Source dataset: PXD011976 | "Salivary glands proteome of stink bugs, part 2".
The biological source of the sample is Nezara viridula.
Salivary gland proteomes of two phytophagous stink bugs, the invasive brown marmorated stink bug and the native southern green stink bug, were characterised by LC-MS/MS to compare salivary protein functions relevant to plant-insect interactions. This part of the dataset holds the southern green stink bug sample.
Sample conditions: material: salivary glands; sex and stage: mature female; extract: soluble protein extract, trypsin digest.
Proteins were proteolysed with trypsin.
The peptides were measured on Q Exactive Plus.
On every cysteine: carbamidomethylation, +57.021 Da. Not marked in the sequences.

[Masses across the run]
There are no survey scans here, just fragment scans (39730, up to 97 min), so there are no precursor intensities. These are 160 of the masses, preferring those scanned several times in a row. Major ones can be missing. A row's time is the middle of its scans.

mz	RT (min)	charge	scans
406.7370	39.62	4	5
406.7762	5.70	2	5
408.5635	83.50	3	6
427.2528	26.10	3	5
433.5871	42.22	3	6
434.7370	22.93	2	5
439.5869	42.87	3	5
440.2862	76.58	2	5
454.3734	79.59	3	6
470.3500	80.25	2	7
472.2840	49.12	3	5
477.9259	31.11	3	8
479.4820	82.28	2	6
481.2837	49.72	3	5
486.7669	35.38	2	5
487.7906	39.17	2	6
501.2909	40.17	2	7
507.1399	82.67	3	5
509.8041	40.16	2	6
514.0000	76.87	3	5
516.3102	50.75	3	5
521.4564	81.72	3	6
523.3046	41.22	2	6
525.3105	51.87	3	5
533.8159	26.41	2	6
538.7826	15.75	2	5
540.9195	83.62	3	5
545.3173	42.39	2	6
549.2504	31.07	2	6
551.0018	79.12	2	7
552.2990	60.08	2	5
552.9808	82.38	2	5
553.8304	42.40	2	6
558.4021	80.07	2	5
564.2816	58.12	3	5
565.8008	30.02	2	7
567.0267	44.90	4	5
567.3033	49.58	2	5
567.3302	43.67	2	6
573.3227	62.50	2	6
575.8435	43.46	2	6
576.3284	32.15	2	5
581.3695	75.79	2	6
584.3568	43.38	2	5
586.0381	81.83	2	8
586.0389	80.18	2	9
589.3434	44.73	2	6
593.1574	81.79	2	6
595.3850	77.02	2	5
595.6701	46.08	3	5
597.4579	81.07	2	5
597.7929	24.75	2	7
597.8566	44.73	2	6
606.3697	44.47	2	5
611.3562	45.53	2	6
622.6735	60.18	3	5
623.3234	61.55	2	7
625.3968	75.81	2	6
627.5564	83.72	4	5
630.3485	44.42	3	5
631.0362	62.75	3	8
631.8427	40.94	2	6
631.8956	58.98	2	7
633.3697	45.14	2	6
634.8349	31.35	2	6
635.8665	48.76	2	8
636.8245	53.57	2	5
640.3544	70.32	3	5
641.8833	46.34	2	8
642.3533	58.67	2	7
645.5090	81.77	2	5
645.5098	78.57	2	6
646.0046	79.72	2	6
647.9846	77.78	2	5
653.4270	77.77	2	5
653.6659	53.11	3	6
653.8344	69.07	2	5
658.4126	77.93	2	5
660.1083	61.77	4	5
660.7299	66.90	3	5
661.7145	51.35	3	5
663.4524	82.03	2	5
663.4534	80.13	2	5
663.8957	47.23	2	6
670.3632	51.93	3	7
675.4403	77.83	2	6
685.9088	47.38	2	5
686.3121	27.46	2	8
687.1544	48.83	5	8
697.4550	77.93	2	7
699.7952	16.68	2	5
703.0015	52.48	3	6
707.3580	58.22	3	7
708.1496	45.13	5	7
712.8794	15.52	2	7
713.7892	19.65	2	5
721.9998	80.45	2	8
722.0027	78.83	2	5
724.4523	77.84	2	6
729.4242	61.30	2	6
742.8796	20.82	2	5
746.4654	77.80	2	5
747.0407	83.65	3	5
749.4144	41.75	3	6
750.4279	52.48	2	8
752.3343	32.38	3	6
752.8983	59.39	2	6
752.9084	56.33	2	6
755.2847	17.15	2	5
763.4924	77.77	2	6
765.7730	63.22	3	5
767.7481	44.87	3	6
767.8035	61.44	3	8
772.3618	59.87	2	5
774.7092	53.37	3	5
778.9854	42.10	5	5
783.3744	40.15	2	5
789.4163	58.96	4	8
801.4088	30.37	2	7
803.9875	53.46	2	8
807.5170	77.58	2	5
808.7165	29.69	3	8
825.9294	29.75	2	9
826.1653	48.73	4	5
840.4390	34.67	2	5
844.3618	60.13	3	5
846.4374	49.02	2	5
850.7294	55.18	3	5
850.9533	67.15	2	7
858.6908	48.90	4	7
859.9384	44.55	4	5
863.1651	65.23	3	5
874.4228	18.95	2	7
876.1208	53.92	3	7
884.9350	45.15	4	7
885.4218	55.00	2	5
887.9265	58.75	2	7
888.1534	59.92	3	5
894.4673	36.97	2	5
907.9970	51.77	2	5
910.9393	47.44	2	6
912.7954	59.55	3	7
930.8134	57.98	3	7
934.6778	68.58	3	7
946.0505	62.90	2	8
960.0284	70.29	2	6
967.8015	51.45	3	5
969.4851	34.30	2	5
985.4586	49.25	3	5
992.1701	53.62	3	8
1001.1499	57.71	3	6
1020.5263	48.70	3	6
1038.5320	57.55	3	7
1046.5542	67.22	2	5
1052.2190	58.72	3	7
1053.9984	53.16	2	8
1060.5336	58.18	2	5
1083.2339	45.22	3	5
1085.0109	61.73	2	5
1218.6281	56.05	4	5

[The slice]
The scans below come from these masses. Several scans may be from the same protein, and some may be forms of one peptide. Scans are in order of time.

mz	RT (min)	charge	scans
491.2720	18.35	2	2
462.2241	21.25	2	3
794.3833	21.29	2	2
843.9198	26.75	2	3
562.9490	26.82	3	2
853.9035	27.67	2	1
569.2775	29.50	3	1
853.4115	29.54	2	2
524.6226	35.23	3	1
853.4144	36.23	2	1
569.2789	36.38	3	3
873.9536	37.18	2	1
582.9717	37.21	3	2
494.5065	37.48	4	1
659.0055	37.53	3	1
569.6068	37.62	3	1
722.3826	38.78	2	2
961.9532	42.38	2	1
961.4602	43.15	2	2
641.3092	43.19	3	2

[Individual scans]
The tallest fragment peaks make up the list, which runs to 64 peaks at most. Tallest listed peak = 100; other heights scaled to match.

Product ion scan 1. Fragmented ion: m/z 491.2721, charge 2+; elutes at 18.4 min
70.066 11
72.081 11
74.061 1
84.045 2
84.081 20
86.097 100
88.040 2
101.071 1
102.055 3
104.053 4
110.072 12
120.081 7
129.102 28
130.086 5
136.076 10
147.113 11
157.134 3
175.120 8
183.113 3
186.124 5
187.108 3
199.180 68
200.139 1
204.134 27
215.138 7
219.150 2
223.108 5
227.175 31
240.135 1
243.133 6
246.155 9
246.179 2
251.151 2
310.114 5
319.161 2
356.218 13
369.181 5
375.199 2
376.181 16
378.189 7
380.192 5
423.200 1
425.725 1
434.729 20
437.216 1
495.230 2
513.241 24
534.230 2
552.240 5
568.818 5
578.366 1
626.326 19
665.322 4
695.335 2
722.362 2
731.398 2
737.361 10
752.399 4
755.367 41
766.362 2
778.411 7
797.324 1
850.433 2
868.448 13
Fragment ions: immonium E-H2O 84.045, immonium K-NH3 84.081, immonium L/I 86.097, immonium D 88.040, immonium E 102.055, immonium H 110.072, y1-H2O 129.102, y1-NH3 130.086, y1 147.113, y2-H2O 186.124, y2-NH3 187.108, a2 199.180, y2 204.134, internal LE-CO 215.138, b2 227.175, internal LE 243.133, internal LH 251.151, internal HGD 310.114, y3 319.161, b3 356.218, y7-H2O^2+ 369.181, y4 376.181, y7^2+ 378.189, internal ELH 380.192, internal LHGD 423.200, y8-H2O^2+ 425.725, y8^2+ 434.729, internal ELHG 437.216, y5-H2O 495.230, y5 513.241, y6 626.326, y7-H2O 737.361, y7 755.367, b7 778.411, y8 868.448
Best hit: LLELHGDGK (confident, 99%)

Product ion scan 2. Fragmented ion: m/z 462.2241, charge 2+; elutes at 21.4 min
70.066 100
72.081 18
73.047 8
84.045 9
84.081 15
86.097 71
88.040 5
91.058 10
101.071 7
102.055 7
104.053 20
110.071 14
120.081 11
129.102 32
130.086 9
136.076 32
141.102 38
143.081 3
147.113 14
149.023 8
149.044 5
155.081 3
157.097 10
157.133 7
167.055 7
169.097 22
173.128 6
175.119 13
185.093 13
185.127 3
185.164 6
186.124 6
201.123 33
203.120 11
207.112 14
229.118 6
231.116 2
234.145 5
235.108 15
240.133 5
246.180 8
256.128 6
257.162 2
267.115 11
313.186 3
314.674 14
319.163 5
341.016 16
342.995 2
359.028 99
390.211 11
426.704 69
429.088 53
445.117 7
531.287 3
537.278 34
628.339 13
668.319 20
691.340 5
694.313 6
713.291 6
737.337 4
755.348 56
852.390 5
Fragment ions: immonium P 70.066, immonium M 104.053, immonium F 120.081, a2 141.102, b2 169.097, y1 175.119, b3 256.128, y3 390.211, y7^2+ 426.704, y4 537.278, y5 668.319, y6-H2O 737.337, y6 755.348
Best hit: APSMFNTR (confident, 99%)

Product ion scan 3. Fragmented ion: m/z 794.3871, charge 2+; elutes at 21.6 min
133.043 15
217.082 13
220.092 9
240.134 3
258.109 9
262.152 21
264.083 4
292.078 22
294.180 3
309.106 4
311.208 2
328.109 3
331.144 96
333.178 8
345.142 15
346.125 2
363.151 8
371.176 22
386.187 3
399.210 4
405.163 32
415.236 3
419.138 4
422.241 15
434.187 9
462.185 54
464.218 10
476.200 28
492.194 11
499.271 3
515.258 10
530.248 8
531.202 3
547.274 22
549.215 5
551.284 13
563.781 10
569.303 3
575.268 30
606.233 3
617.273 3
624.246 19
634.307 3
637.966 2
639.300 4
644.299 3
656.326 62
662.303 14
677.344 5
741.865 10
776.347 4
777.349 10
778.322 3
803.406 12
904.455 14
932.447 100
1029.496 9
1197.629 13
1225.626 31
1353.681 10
Fragment ions: y2-H2O 217.082, internal PPV 294.180, y3-H2O 345.142, y3-NH3 346.125, y3 363.151, internal PPVQ 422.241, b9^2+ 515.258, internal PPVQE 551.284, b10^2+ 563.781, b5 569.303, y6-NH3 639.300, y6 656.326, b12^2+ 677.344, b13^2+ 741.865, b7 803.406, a8 904.455, b8 932.447, b9 1029.496, a11 1197.629, b11 1225.626, b12 1353.681
Best hit: VSRPEAYEPPVQES (confident, 99%)

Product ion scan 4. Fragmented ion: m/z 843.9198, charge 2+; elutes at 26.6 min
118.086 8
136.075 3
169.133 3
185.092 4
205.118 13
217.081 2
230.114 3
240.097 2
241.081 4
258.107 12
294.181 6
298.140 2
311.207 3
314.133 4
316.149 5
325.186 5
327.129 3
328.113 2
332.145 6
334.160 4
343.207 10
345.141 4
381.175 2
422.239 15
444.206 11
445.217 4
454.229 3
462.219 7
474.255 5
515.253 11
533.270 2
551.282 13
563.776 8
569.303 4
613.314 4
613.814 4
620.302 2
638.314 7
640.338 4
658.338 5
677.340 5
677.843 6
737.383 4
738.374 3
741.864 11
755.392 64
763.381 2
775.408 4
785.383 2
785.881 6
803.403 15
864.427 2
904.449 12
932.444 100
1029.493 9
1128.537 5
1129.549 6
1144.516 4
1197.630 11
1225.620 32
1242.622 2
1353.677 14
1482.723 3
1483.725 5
Relative to scan 3, the neutral mass is about 99.07 Da heavier. Recurring here: that scan's b8, b9, b9^2+, b10^2+, b11, b12, b12^2+ and b13^2+. Moved by the same mass: scan 3's y3 to 462.219 (y4 here), y6 to 755.392 (y7 here).
Fragment ions: y1 118.086, immonium Y 136.075, y2 205.118, internal ES 217.081, internal QE-CO 230.114, internal QE-H2O 240.097, internal QE 258.107, internal PPV 294.181, internal PEA 298.140, y3-H2O 316.149, internal PVQ 325.186, internal QES-H2O 327.129, y3 334.160, b3 343.207, internal QES 345.141, internal PPVQ 422.239, y4-H2O 444.206, internal PVQE 454.229, y4 462.219, b9^2+ 515.253, internal PPVQE 551.282, b10^2+ 563.776, b5 569.303, b11^2+ 613.314, b11^2+ 13C 613.814, internal PPVQES 638.314, b6 640.338, y6 658.338, b12^2+ 677.340, b12^2+ 13C 677.843, y7-H2O 737.383, b13^2+ 741.864, y7 755.392, a7 775.408, b14^2+ 785.383, b7 803.403, a8 904.449, b8 932.444, b9 1029.493, a11 1197.630, b11 1225.620, b12 1353.677, b13 1482.723, b13 13C 1483.725
Best hit: VSRPEAYEPPVQESV (confident, 99%)

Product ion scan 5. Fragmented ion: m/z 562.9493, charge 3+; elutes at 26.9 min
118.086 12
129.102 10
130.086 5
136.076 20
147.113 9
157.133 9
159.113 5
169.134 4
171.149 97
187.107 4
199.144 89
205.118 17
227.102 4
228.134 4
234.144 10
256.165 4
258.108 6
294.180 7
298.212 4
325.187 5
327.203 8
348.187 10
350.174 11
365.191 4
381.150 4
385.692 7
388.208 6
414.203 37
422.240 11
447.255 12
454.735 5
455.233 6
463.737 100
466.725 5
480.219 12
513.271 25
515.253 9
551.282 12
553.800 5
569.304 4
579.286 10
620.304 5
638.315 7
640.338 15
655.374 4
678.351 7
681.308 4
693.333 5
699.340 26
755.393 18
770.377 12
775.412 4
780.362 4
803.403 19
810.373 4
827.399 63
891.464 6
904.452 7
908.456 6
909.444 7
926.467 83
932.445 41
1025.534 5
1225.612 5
The same neutral mass as scan 4, at another charge and at about the same time. Recurring here: that scan's b6, b7, b8, b9^2+, b11, y1, y2 and y7.
Fragment ions: y1 118.086, immonium Y 136.076, a2 159.113, b2 187.107, y2 205.118, b8^2+ 466.725, b9^2+ 515.253, b5 569.304, b6 640.338, y7 755.393, a7 775.412, b7 803.403, a8 904.452, b8 932.445, b11 1225.612
Best hit: VSRPEAYEPPVQESV (confident, 99%)

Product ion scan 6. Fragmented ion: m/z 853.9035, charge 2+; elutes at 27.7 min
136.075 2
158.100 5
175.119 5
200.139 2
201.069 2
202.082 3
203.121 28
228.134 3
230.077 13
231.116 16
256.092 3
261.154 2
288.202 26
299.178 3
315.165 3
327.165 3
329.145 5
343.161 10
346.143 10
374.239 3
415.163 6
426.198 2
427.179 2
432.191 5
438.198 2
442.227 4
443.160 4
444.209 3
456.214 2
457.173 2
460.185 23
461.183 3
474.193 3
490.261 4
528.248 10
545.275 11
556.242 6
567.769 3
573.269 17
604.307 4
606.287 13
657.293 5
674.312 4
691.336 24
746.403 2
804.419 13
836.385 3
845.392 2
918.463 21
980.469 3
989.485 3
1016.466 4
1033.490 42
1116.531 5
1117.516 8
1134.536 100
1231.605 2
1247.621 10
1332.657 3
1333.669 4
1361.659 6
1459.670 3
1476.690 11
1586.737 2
Fragment ions: y1 175.119, internal NI-CO 200.139, internal SN 202.082, a2 203.121, internal NI 228.134, internal DN 230.077, b2 231.116, y2 288.202, internal NIS 315.165, internal VDN 329.145, internal DNI 343.161, b3 346.143, a4 432.191, internal VDNI 442.227, b4-NH3 443.160, internal DNIT 444.209, b4 460.185, y4 490.261, a5 545.275, b5-NH3 556.242, y10^2+ 567.769, b5 573.269, y5 604.307, b6-NH3 657.293, b6 674.312, y6 691.336, y7 804.419, parent-NH3^2+ 845.392, y8 918.463, b9 1016.466, y9 1033.490, y10-H2O 1116.531, y10-NH3 1117.516, y10 1134.536, y11 1247.621, y12 1361.659, y13-NH3 1459.670, y13 1476.690
Best hit: MVDNITN(+0.98)NISNSDLR (probable, 95%)

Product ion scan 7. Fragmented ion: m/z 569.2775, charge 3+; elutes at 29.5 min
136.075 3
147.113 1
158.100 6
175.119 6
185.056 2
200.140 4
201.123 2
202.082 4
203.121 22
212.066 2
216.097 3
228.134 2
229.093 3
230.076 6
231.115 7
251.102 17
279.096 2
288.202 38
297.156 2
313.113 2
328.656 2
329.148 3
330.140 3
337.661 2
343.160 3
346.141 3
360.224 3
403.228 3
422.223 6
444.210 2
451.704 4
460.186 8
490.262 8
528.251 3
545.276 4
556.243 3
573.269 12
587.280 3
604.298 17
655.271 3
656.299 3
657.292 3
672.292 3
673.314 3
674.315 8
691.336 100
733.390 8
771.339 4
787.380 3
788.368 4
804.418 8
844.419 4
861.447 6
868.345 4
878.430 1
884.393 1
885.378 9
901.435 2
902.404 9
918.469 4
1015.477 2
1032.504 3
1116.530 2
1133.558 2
Compared with scan 6, the neutral mass is about 0.98 Da lighter. The peaks in common include that scan's b6, y1, y2, y4, y5, y6, y7 and y8. Moved by the same mass: that scan's b9 to 1015.477, y9 to 1032.504, y10 to 1133.558.
Fragment ions: y1 175.119, internal NI-CO 200.140, internal IS 201.123, internal SN 202.082, a2 203.121, internal TN 216.097, internal NI 228.134, internal NN 229.093, internal DN 230.076, b2 231.115, y2 288.202, internal TNN 330.140, y6-NH3^2+ 337.661, internal DNI 343.160, b3 346.141, y3 403.228, internal DNIT 444.210, b4 460.186, y4 490.262, a5 545.276, b5-NH3 556.243, b5 573.269, y5-NH3 587.280, y5 604.298, b6-H2O 656.299, b6-NH3 657.292, b6 674.315, y6 691.336, b7-NH3 771.339, b7 788.368, y7 804.418, b8-H2O 884.393, b8-NH3 885.378, y8-NH3 901.435, b8 902.404, y8 918.469, b9 1015.477, y9 1032.504, y10-NH3 1116.530, y10 1133.558
Best hit: MVDNITNNISNSDLR (confident, 99%)

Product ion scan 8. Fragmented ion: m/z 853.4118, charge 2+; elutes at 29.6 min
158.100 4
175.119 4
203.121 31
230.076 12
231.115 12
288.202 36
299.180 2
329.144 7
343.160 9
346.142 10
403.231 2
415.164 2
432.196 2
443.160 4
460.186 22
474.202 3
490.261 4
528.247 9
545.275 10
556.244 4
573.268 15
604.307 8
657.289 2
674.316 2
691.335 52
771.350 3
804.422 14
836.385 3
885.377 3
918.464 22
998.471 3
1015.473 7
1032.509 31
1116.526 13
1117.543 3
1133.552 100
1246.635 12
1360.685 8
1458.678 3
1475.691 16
The same neutral mass as scan 7, in a different charge state and at about the same time. The peaks in common include scan 7's y3, y4, y5, y6, y7, y8, y9 and y10.
Fragment ions: y1 175.119, a2 203.121, internal DN 230.076, b2 231.115, y2 288.202, internal VDN 329.144, internal DNI 343.160, b3 346.142, y3 403.231, b4-NH3 443.160, b4 460.186, y4 490.261, a5 545.275, b5-NH3 556.244, b5 573.268, y5 604.307, b6-NH3 657.289, b6 674.316, y6 691.335, y7 804.422, b8-NH3 885.377, y8 918.464, y9 1032.509, y10-NH3 1116.526, y10 1133.552, y11 1246.635, y12 1360.685, y13-NH3 1458.678, y13 1475.691
Best hit: MVDNITNNISNSDLR (confident, 99%)

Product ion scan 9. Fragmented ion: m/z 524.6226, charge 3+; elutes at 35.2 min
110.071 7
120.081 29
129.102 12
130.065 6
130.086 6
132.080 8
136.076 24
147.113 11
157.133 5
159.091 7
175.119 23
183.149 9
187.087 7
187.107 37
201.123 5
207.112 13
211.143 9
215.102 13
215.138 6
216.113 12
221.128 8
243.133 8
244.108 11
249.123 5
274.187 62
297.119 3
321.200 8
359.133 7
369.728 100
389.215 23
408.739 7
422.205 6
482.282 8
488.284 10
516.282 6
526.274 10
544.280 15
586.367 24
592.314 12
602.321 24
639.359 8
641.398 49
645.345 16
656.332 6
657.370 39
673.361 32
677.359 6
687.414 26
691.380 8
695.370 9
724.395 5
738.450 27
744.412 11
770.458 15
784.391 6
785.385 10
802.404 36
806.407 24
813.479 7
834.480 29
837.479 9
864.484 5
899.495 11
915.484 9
Fragment ions: immonium W 159.091, y1 175.119, y2 274.187, y3 389.215, y4 488.284, b4-H2O 526.274, b4 544.280, y5 602.321, b5-H2O 639.359, y6-NH3 656.332, b5 657.370, y6 673.361, b6 770.458, y7-H2O 784.391, y7-NH3 785.385, y7 802.404, b7 899.495, y8 915.484
Best hit: KWQTLIEANVDVR (confident, 99%)
Probable second peptide in the scan: GWDVGLSGMK, 2+, precursor 525.26. Ions: y1 147.113, b2 244.108, b3 359.133, y4 422.205, y6 592.314, y7 691.380, y8 806.407

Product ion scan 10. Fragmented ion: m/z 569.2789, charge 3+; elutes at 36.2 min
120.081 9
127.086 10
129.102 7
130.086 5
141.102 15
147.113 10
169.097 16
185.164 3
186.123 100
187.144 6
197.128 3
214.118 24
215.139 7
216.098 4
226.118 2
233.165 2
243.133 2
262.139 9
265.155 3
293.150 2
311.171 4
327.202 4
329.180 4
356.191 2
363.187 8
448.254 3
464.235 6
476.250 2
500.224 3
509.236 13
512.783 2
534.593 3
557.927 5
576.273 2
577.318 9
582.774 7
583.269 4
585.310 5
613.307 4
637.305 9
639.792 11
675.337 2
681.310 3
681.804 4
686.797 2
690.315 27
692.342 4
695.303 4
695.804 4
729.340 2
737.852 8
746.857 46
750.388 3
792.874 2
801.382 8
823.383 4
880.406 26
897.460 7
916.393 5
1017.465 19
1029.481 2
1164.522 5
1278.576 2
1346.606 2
Fragment ions: immonium F 120.081, y1-H2O 129.102, y1-NH3 130.086, y1 147.113, a2 186.123, internal LT-CO 187.144, internal LT-H2O 197.128, b2 214.118, internal LT 215.139, internal TN 216.098, y2 262.139, internal LTN-H2O 311.171, b3 327.202, internal LTN 329.180, y3 363.187, y4 464.235, internal LTNF 476.250, internal TNFH 500.224, y9^2+ 509.236, y5 577.318, y10^2+ 582.774, y11^2+ 639.792, y12-H2O^2+ 681.310, y12-NH3^2+ 681.804, y12^2+ 690.315, y6 692.342, y13-H2O^2+ 737.852, y13^2+ 746.857, y7 823.383, y8 880.406, y9 1017.465, y11 1278.576
Best hit: NVLTNFHGMDLTTDK (confident, 99%)

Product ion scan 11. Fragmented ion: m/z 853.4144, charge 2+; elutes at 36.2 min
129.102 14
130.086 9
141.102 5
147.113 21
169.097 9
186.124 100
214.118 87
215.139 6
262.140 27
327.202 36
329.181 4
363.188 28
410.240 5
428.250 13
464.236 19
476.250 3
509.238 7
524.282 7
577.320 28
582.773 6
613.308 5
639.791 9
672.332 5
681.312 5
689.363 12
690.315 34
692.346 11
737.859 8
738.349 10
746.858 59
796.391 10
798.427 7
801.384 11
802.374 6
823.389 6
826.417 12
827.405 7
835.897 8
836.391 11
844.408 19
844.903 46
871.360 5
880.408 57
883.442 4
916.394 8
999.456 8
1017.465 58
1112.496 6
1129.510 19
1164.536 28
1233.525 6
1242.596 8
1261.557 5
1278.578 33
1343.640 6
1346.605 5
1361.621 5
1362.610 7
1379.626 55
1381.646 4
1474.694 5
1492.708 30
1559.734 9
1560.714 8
Same neutral mass as scan 10, at another charge and at about the same time. Recurring here: that scan's y8, y9, y9^2+, y10^2+, y11, y11^2+, y12^2+ and y13^2+.
Fragment ions: y1-H2O 129.102, y1-NH3 130.086, y1 147.113, a2 186.124, b2 214.118, internal LT 215.139, y2 262.140, b3 327.202, internal LTN 329.181, y3 363.188, b4-H2O 410.240, b4 428.250, y4 464.236, internal LTNF 476.250, y9^2+ 509.238, b5-H2O 524.282, y5 577.320, y10^2+ 582.773, y11^2+ 639.791, y12-H2O^2+ 681.312, b6 689.363, y12^2+ 690.315, y6 692.346, y13-H2O^2+ 737.859, y13-NH3^2+ 738.349, y13^2+ 746.858, y14^2+ 796.391, a7 798.427, y7 823.389, b7 826.417, parent-H2O^2+ 844.408, parent-NH3^2+ 844.903, y8 880.408, b8 883.442, y9-H2O 999.456, y9 1017.465, b10 1129.510, y10 1164.536, b11 1242.596, y11-NH3 1261.557, y11 1278.578, b12 1343.640, y12-H2O 1361.621, y12-NH3 1362.610, y12 1379.626, y13-H2O 1474.694, y13 1492.708
Best hit: NVLTNFHGMDLTTDK (confident, 99%)

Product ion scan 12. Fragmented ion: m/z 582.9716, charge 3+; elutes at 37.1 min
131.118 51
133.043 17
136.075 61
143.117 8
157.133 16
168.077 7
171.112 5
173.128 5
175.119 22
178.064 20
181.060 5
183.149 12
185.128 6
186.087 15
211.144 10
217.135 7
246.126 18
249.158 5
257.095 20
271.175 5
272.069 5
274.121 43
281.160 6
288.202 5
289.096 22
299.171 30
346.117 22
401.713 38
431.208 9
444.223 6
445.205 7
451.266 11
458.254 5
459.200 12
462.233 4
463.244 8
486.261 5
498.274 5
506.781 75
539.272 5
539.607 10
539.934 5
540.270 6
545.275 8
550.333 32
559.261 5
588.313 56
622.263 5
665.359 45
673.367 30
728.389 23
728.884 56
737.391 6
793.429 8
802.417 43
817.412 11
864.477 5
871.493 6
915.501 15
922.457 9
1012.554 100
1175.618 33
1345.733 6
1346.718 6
Fragment ions: immonium C(cam) 133.043, immonium Y 136.075, internal GI-CO 143.117, internal GI 171.112, y1 175.119, internal PL-CO 183.149, internal QG 186.087, internal PL 211.144, a2 246.126, y2-NH3 271.175, b2 274.121, y2 288.202, internal CQ 289.096, internal QGI 299.171, internal CQG 346.117, y6^2+ 401.713, a4 431.208, y3 451.266, y7^2+ 458.254, b4 459.200, internal QGIY 462.233, y8^2+ 506.781, y13^3+ 545.275, y4 550.333, y9^2+ 588.313, y5 665.359, y11^2+ 673.367, y12-H2O^2+ 728.389, y12-NH3^2+ 728.884, y12^2+ 737.391, y6 802.417, y13^2+ 817.412, y7 915.501, y8 1012.554, y9 1175.618, y11 1345.733
Best hit: ICQGIYPLHDVYIR (confident, 99%)

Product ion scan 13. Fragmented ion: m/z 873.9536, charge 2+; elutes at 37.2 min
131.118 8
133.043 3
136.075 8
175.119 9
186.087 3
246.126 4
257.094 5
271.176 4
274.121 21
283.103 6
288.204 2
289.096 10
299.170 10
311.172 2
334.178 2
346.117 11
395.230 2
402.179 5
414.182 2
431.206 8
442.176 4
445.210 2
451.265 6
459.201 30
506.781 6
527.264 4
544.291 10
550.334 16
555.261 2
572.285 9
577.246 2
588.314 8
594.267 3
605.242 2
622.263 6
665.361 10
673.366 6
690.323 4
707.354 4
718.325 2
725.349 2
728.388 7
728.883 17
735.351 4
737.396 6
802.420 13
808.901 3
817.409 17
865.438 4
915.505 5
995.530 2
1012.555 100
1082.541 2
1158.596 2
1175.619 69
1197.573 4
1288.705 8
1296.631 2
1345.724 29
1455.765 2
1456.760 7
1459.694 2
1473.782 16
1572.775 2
The same neutral mass as scan 12, at another charge and at about the same time. Shared peaks include that scan's y8, y8^2+, y9, y9^2+, y11, y11^2+, y12^2+ and y13^2+.
Fragment ions: immonium C(cam) 133.043, immonium Y 136.075, y1 175.119, internal QG 186.087, a2 246.126, y2-NH3 271.176, b2 274.121, y2 288.204, internal CQ 289.096, internal QGI 299.170, internal GIY 334.178, internal CQG 346.117, b3 402.179, a4 431.206, b4-NH3 442.176, y3 451.265, b4 459.201, y8^2+ 506.781, a5 544.291, y4 550.334, b5-NH3 555.261, b5 572.285, y9^2+ 588.314, y5 665.361, y11^2+ 673.366, a6 707.354, b6-NH3 718.325, y12-H2O^2+ 728.388, y12-NH3^2+ 728.883, b6 735.351, y12^2+ 737.396, y6 802.420, y13-NH3^2+ 808.901, y13^2+ 817.409, parent-NH3^2+ 865.438, y7 915.505, y8-NH3 995.530, y8 1012.555, b9 1082.541, y9-NH3 1158.596, y9 1175.619, b10 1197.573, y10 1288.705, b11 1296.631, y11 1345.724, y12-H2O 1455.765, y12-NH3 1456.760, b12 1459.694, y12 1473.782, b13 1572.775
Best hit: ICQGIYPLHDVYIR (confident, 99%)

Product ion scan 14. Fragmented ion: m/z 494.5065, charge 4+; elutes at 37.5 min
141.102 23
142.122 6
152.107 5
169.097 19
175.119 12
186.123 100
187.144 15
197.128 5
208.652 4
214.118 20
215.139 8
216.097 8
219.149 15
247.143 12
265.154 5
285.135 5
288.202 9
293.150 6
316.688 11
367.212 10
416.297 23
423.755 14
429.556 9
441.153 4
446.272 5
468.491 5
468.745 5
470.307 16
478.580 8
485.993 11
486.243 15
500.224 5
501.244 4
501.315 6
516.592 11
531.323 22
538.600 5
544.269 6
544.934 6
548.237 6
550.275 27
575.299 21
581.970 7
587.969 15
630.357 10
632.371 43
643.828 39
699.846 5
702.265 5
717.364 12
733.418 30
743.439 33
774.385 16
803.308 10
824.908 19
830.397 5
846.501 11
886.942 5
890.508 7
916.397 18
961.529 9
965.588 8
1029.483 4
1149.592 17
Against scan 10, the neutral mass is about 269.18 Da heavier. The peaks in common include that scan's b2. Shifted by that mass: that scan's y1 to 416.297 (y3 here), y2 to 531.323 (y4 here), y3 to 632.371 (y5 here), y4 to 733.418 (y6 here), y5 to 846.501 (y7 here).
Fragment ions: y1 175.119, a2 186.123, internal LT-CO 187.144, internal LT-H2O 197.128, y3^2+ 208.652, b2 214.118, internal LT 215.139, internal TN 216.097, internal FH 285.135, y2 288.202, y5^2+ 316.688, y6^2+ 367.212, y3 416.297, y7^2+ 423.755, y11^3+ 429.556, internal HGMD 441.153, y12^3+ 478.580, internal TNFH 500.224, y13^3+ 516.592, y4 531.323, y14^3+ 550.275, y10^2+ 575.299, y15^3+ 587.969, y5 632.371, y11^2+ 643.828, y12^2+ 717.364, y6 733.418, y13^2+ 774.385, y14^2+ 824.908, y7 846.501, y8 961.529, y10 1149.592
Best hit: NVLTNFHGMDLTTDKLR (confident, 99%)
Probable second peptide in the scan: VFLENVIR, 2+, precursor 495.29. Ions: b2 247.143, y4 501.315, y5 630.357, y6 743.439, y7 890.508

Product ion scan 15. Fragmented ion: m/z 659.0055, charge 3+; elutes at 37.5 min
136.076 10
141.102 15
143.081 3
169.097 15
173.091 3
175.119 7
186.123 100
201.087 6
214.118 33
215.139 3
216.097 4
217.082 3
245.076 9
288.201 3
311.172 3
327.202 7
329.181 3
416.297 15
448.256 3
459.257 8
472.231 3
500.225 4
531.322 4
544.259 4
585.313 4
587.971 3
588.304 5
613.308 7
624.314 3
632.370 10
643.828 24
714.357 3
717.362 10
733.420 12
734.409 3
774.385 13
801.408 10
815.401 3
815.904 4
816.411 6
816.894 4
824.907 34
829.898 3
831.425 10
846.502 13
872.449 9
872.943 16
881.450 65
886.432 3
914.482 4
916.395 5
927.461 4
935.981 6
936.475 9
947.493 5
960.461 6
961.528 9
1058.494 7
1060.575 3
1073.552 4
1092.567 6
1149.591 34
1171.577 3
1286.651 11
The same neutral mass as scan 14, at another charge and at about the same time. Recurring here: scan 14's y7, y8, y10, y11^2+, y12^2+, y13^2+, y14^2+ and y15^3+.
Fragment ions: y1 175.119, a2 186.123, b2 214.118, internal LT 215.139, internal TN 216.097, internal TD 217.082, y2 288.201, internal LTN-H2O 311.172, b3 327.202, internal LTN 329.181, y3 416.297, internal TNFH 500.225, y4 531.322, y15^3+ 587.971, y15^3+ 13C 588.304, y5 632.370, y11^2+ 643.828, y12^2+ 717.362, y6 733.420, y13^2+ 774.385, y14-H2O^2+ 815.904, y14-H2O^2+ 13C 816.411, y14^2+ 824.907, y7 846.502, y15-H2O^2+ 872.449, y15-NH3^2+ 872.943, y15^2+ 881.450, y8 961.528, y9 1092.567, y10 1149.591, y11 1286.651
Best hit: NVLTNFHGMDLTTDKLR (confident, 99%)

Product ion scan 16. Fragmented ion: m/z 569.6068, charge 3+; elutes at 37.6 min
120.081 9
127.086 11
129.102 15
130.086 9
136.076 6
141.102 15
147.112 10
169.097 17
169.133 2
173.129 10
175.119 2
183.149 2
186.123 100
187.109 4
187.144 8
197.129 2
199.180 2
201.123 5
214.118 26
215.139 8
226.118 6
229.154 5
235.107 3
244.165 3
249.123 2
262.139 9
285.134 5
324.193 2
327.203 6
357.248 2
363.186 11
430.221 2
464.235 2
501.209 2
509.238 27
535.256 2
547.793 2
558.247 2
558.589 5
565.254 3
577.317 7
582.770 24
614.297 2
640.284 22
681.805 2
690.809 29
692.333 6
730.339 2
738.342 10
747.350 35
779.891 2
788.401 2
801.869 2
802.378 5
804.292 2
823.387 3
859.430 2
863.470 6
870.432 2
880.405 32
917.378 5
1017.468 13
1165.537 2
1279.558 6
Compared with scan 10, this peptide measures about 0.98 Da heavier. The peaks in common include that scan's y3, y4, y5, y7, y8, y9, y9^2+ and y10^2+. Moved by the same mass, divided by the ion's charge: scan 10's y11 to 1279.558, y11^2+ to 640.284, y12^2+ to 690.809, y13^2+ to 747.350.
Fragment ions: immonium F 120.081, y1-H2O 129.102, y1-NH3 130.086, y1 147.112, a2 186.123, internal LT-CO 187.144, internal LT-H2O 197.129, b2 214.118, internal LT 215.139, y2 262.139, internal FH 285.134, b3 327.203, y3 363.186, y4 464.235, internal TN(+0.98)FH 501.209, y9^2+ 509.238, y5 577.317, y10^2+ 582.770, y11^2+ 640.284, y12-H2O^2+ 681.805, y12^2+ 690.809, y13-H2O^2+ 738.342, y13^2+ 747.350, y7 823.387, y8 880.405, y9 1017.468, y11 1279.558
Best hit: NVLTN(+0.98)FHGMDLTTDK (confident, 99%)

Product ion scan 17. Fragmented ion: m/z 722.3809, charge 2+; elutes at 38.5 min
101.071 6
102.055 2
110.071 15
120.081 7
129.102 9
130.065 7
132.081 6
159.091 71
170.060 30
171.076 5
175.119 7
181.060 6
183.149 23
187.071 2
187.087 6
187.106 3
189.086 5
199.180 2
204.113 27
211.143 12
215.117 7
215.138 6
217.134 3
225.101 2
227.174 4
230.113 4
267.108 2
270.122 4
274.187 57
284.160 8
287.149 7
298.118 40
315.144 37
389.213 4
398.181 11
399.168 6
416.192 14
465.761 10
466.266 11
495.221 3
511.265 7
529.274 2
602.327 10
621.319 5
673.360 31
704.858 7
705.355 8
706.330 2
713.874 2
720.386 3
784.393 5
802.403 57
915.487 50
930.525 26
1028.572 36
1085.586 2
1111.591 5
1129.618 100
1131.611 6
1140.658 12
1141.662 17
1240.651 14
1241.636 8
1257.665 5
Against scan 9, the neutral mass is about 128.10 Da lighter. Shared peaks include that scan's y1, y2, y3, y5, y6, y7 and y8. Shifted by that mass: that scan's b4 to 416.192 (b3 here), b5 to 529.274 (b4 here).
Fragment ions: immonium Q 101.071, immonium E 102.055, immonium W 159.091, y1 175.119, internal LI-CO 199.180, internal TL 215.138, internal LI 227.174, internal QT 230.113, y2 274.187, a2 287.149, b2-NH3 298.118, b2 315.144, y3 389.213, b3-H2O 398.181, b3-NH3 399.168, b3 416.192, b4-H2O 511.265, b4 529.274, y5 602.327, y6 673.360, parent-NH3^2+ 713.874, y7-H2O 784.393, y7 802.403, y8 915.487, y9 1028.572, y10 1129.618, y11-NH3 1240.651
Best hit: WQTLIEANVDVR (confident, 99%)

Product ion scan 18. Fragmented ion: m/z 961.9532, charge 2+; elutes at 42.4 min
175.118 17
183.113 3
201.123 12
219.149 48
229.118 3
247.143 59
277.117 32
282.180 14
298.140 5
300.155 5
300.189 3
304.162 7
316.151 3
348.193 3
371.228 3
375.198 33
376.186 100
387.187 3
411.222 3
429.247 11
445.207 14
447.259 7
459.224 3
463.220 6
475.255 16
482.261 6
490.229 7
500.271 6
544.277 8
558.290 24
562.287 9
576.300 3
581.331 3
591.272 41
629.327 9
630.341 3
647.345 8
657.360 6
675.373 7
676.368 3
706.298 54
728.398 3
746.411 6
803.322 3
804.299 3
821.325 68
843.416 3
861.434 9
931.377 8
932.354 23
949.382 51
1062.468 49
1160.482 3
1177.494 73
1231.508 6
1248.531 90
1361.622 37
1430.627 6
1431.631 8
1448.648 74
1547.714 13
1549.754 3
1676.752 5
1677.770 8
Fragment ions: y1 175.118, internal SL-H2O 183.113, internal SL 201.123, a2 219.149, internal EV 229.118, b2 247.143, internal FE 277.117, internal VSL-H2O 282.180, internal EVS-H2O 298.140, internal LAD 300.155, internal VSL 300.189, y2 304.162, internal EVS 316.151, a3 348.193, internal VSLA 371.228, y3 375.198, b3 376.186, internal SLAD 387.187, a4 447.259, internal FEVS 463.220, b4 475.255, y4 490.229, b5-H2O 544.277, b5 562.287, y5 591.272, b6-H2O 657.360, b6 675.373, y6 706.298, b7-H2O 728.398, b7 746.411, y7-H2O 803.322, y7-NH3 804.299, y7 821.325, b8-H2O 843.416, b8 861.434, y8-H2O 931.377, y8-NH3 932.354, y8 949.382, y9 1062.468, y10 1177.494, y11-NH3 1231.508, y11 1248.531, y12 1361.622, y13-H2O 1430.627, y13-NH3 1431.631, y13 1448.648, y14 1547.714, y15 1676.752
Best hit: VFEVSLADLQN(+0.98)DTDAER (confident, 99%)

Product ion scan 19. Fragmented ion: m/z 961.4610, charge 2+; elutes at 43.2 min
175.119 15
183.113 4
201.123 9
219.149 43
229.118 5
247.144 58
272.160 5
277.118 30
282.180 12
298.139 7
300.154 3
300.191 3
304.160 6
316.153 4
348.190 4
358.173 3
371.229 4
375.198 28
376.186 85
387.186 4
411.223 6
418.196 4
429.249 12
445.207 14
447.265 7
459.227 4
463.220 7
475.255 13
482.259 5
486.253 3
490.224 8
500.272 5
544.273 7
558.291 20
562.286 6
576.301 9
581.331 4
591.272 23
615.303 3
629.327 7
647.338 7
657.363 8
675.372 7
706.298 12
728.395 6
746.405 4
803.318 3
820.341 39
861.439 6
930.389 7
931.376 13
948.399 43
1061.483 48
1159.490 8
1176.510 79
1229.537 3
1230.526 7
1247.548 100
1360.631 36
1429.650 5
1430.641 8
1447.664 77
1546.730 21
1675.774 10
Relative to scan 18, the neutral mass is about 0.98 Da lighter. Recurring here: that scan's b7, b8, y1, y2, y3, y4, y5 and y6. Moved by the same mass: that scan's y7 to 820.341, y8 to 948.399, y9 to 1061.483, y10 to 1176.510, y11 to 1247.548.
Fragment ions: y1 175.119, internal SL-H2O 183.113, internal SL 201.123, a2 219.149, internal EV 229.118, b2 247.144, internal SLA 272.160, internal FE 277.118, internal VSL-H2O 282.180, internal LAD 300.154, internal VSL 300.191, y2 304.160, a3 348.190, b3-H2O 358.173, internal VSLA 371.229, y3 375.198, b3 376.186, internal SLAD 387.186, internal FEVS 463.220, b4 475.255, y4 490.224, b5-H2O 544.273, b5 562.286, y5 591.272, b6-H2O 657.363, b6 675.372, y6 706.298, b7-H2O 728.395, b7 746.405, y7-NH3 803.318, y7 820.341, b8 861.439, y8-H2O 930.389, y8-NH3 931.376, y8 948.399, y9 1061.483, y10-NH3 1159.490, y10 1176.510, y11-H2O 1229.537, y11-NH3 1230.526, y11 1247.548, y12 1360.631, y13-H2O 1429.650, y13-NH3 1430.641, y13 1447.664, y14 1546.730, y15 1675.774
Best hit: VFEVSLADLQNDTDAER (confident, 99%)

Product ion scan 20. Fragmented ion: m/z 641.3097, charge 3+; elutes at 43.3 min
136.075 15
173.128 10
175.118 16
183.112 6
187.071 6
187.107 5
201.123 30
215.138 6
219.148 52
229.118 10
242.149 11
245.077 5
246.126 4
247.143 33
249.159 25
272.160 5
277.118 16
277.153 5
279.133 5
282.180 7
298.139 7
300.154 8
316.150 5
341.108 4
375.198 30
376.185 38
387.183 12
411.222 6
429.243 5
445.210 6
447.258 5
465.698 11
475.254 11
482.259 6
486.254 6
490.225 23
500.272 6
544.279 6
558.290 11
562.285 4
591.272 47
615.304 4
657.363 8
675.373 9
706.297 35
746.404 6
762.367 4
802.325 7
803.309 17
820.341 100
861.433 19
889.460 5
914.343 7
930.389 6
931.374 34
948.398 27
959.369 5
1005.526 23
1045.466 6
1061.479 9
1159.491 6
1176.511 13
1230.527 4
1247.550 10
Same neutral mass as scan 19, in a different charge state and at about the same time. Recurring here: that scan's y4, y5, y6, y7, y8, y9, y10 and y11.
Fragment ions: internal SL-CO 173.128, y1 175.118, internal SL-H2O 183.112, internal AD 187.071, internal VS 187.107, internal SL 201.123, a2 219.148, internal EV 229.118, internal LQ 242.149, b2 247.143, internal SLA 272.160, internal FE 277.118, internal EVS-H2O 298.139, internal LAD 300.154, internal EVS 316.150, y3 375.198, b3 376.185, internal SLAD 387.183, a4 447.258, y8-H2O^2+ 465.698, b4 475.254, y4 490.225, b5-H2O 544.279, b5 562.285, y5 591.272, b6-H2O 657.363, b6 675.373, y6 706.297, b7 746.404, y7-H2O 802.325, y7-NH3 803.309, y7 820.341, b8 861.433, y8-H2O 930.389, y8-NH3 931.374, y8 948.398, y9 1061.479, y10-NH3 1159.491, y10 1176.511, y11-NH3 1230.527, y11 1247.550
Best hit: VFEVSLADLQNDTDAER (confident, 99%)

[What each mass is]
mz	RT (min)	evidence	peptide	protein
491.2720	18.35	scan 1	LLELHGDGK	Small ribosomal subunit protein eS1 (A0A9P0H7P5)
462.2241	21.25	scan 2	APSMFNTR	Small ribosomal subunit protein eS1 (A0A9P0H7P5)
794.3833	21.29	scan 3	VSRPEAYEPPVQES	Small ribosomal subunit protein eS1 (A0A9P0H7P5)
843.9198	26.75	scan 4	VSRPEAYEPPVQESV	Small ribosomal subunit protein eS1 (A0A9P0H7P5)
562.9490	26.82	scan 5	VSRPEAYEPPVQESV	Small ribosomal subunit protein eS1 (A0A9P0H7P5)
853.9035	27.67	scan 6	MVDNITN(+0.98)NISNSDLR	Small ribosomal subunit protein eS1 (A0A9P0H7P5)
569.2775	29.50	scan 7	MVDNITNNISNSDLR	Small ribosomal subunit protein eS1 (A0A9P0H7P5)
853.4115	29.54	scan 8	MVDNITNNISNSDLR	Small ribosomal subunit protein eS1 (A0A9P0H7P5)
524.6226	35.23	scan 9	KWQTLIEANVDVR	Small ribosomal subunit protein eS1 (A0A9P0H7P5)
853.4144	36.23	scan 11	NVLTNFHGMDLTTDK	Small ribosomal subunit protein eS1 (A0A9P0H7P5)
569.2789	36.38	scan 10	NVLTNFHGMDLTTDK	Small ribosomal subunit protein eS1 (A0A9P0H7P5)
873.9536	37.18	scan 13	ICQGIYPLHDVYIR	Small ribosomal subunit protein eS1 (A0A9P0H7P5)
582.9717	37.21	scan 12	ICQGIYPLHDVYIR	Small ribosomal subunit protein eS1 (A0A9P0H7P5)
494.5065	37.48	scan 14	NVLTNFHGMDLTTDKLR	Small ribosomal subunit protein eS1 (A0A9P0H7P5)
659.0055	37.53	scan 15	NVLTNFHGMDLTTDKLR	Small ribosomal subunit protein eS1 (A0A9P0H7P5)
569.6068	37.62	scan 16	NVLTN(+0.98)FHGMDLTTDK	Small ribosomal subunit protein eS1 (A0A9P0H7P5)
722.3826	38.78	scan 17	WQTLIEANVDVR	Small ribosomal subunit protein eS1 (A0A9P0H7P5)
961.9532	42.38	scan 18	VFEVSLADLQN(+0.98)DTDAER	Small ribosomal subunit protein eS1 (A0A9P0H7P5)
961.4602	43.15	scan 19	VFEVSLADLQNDTDAER	Small ribosomal subunit protein eS1 (A0A9P0H7P5)
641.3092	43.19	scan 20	VFEVSLADLQNDTDAER	Small ribosomal subunit protein eS1 (A0A9P0H7P5)

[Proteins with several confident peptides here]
- Scans 1, 2, 3, 4, 5, 6, 7, 8, 9, 10, 11, 12, 13, 14, 15, 16, 17, 18, 19 and 20: 11 peptides of Small ribosomal subunit protein eS1 (NEZAVI_LOCUS6918, A0A9P0H7P5). These scans cover residues 35-42, 66-82, 98-114, 119-131, 171-185, 203-216, 231-239 and 248-262 of its 262 residues.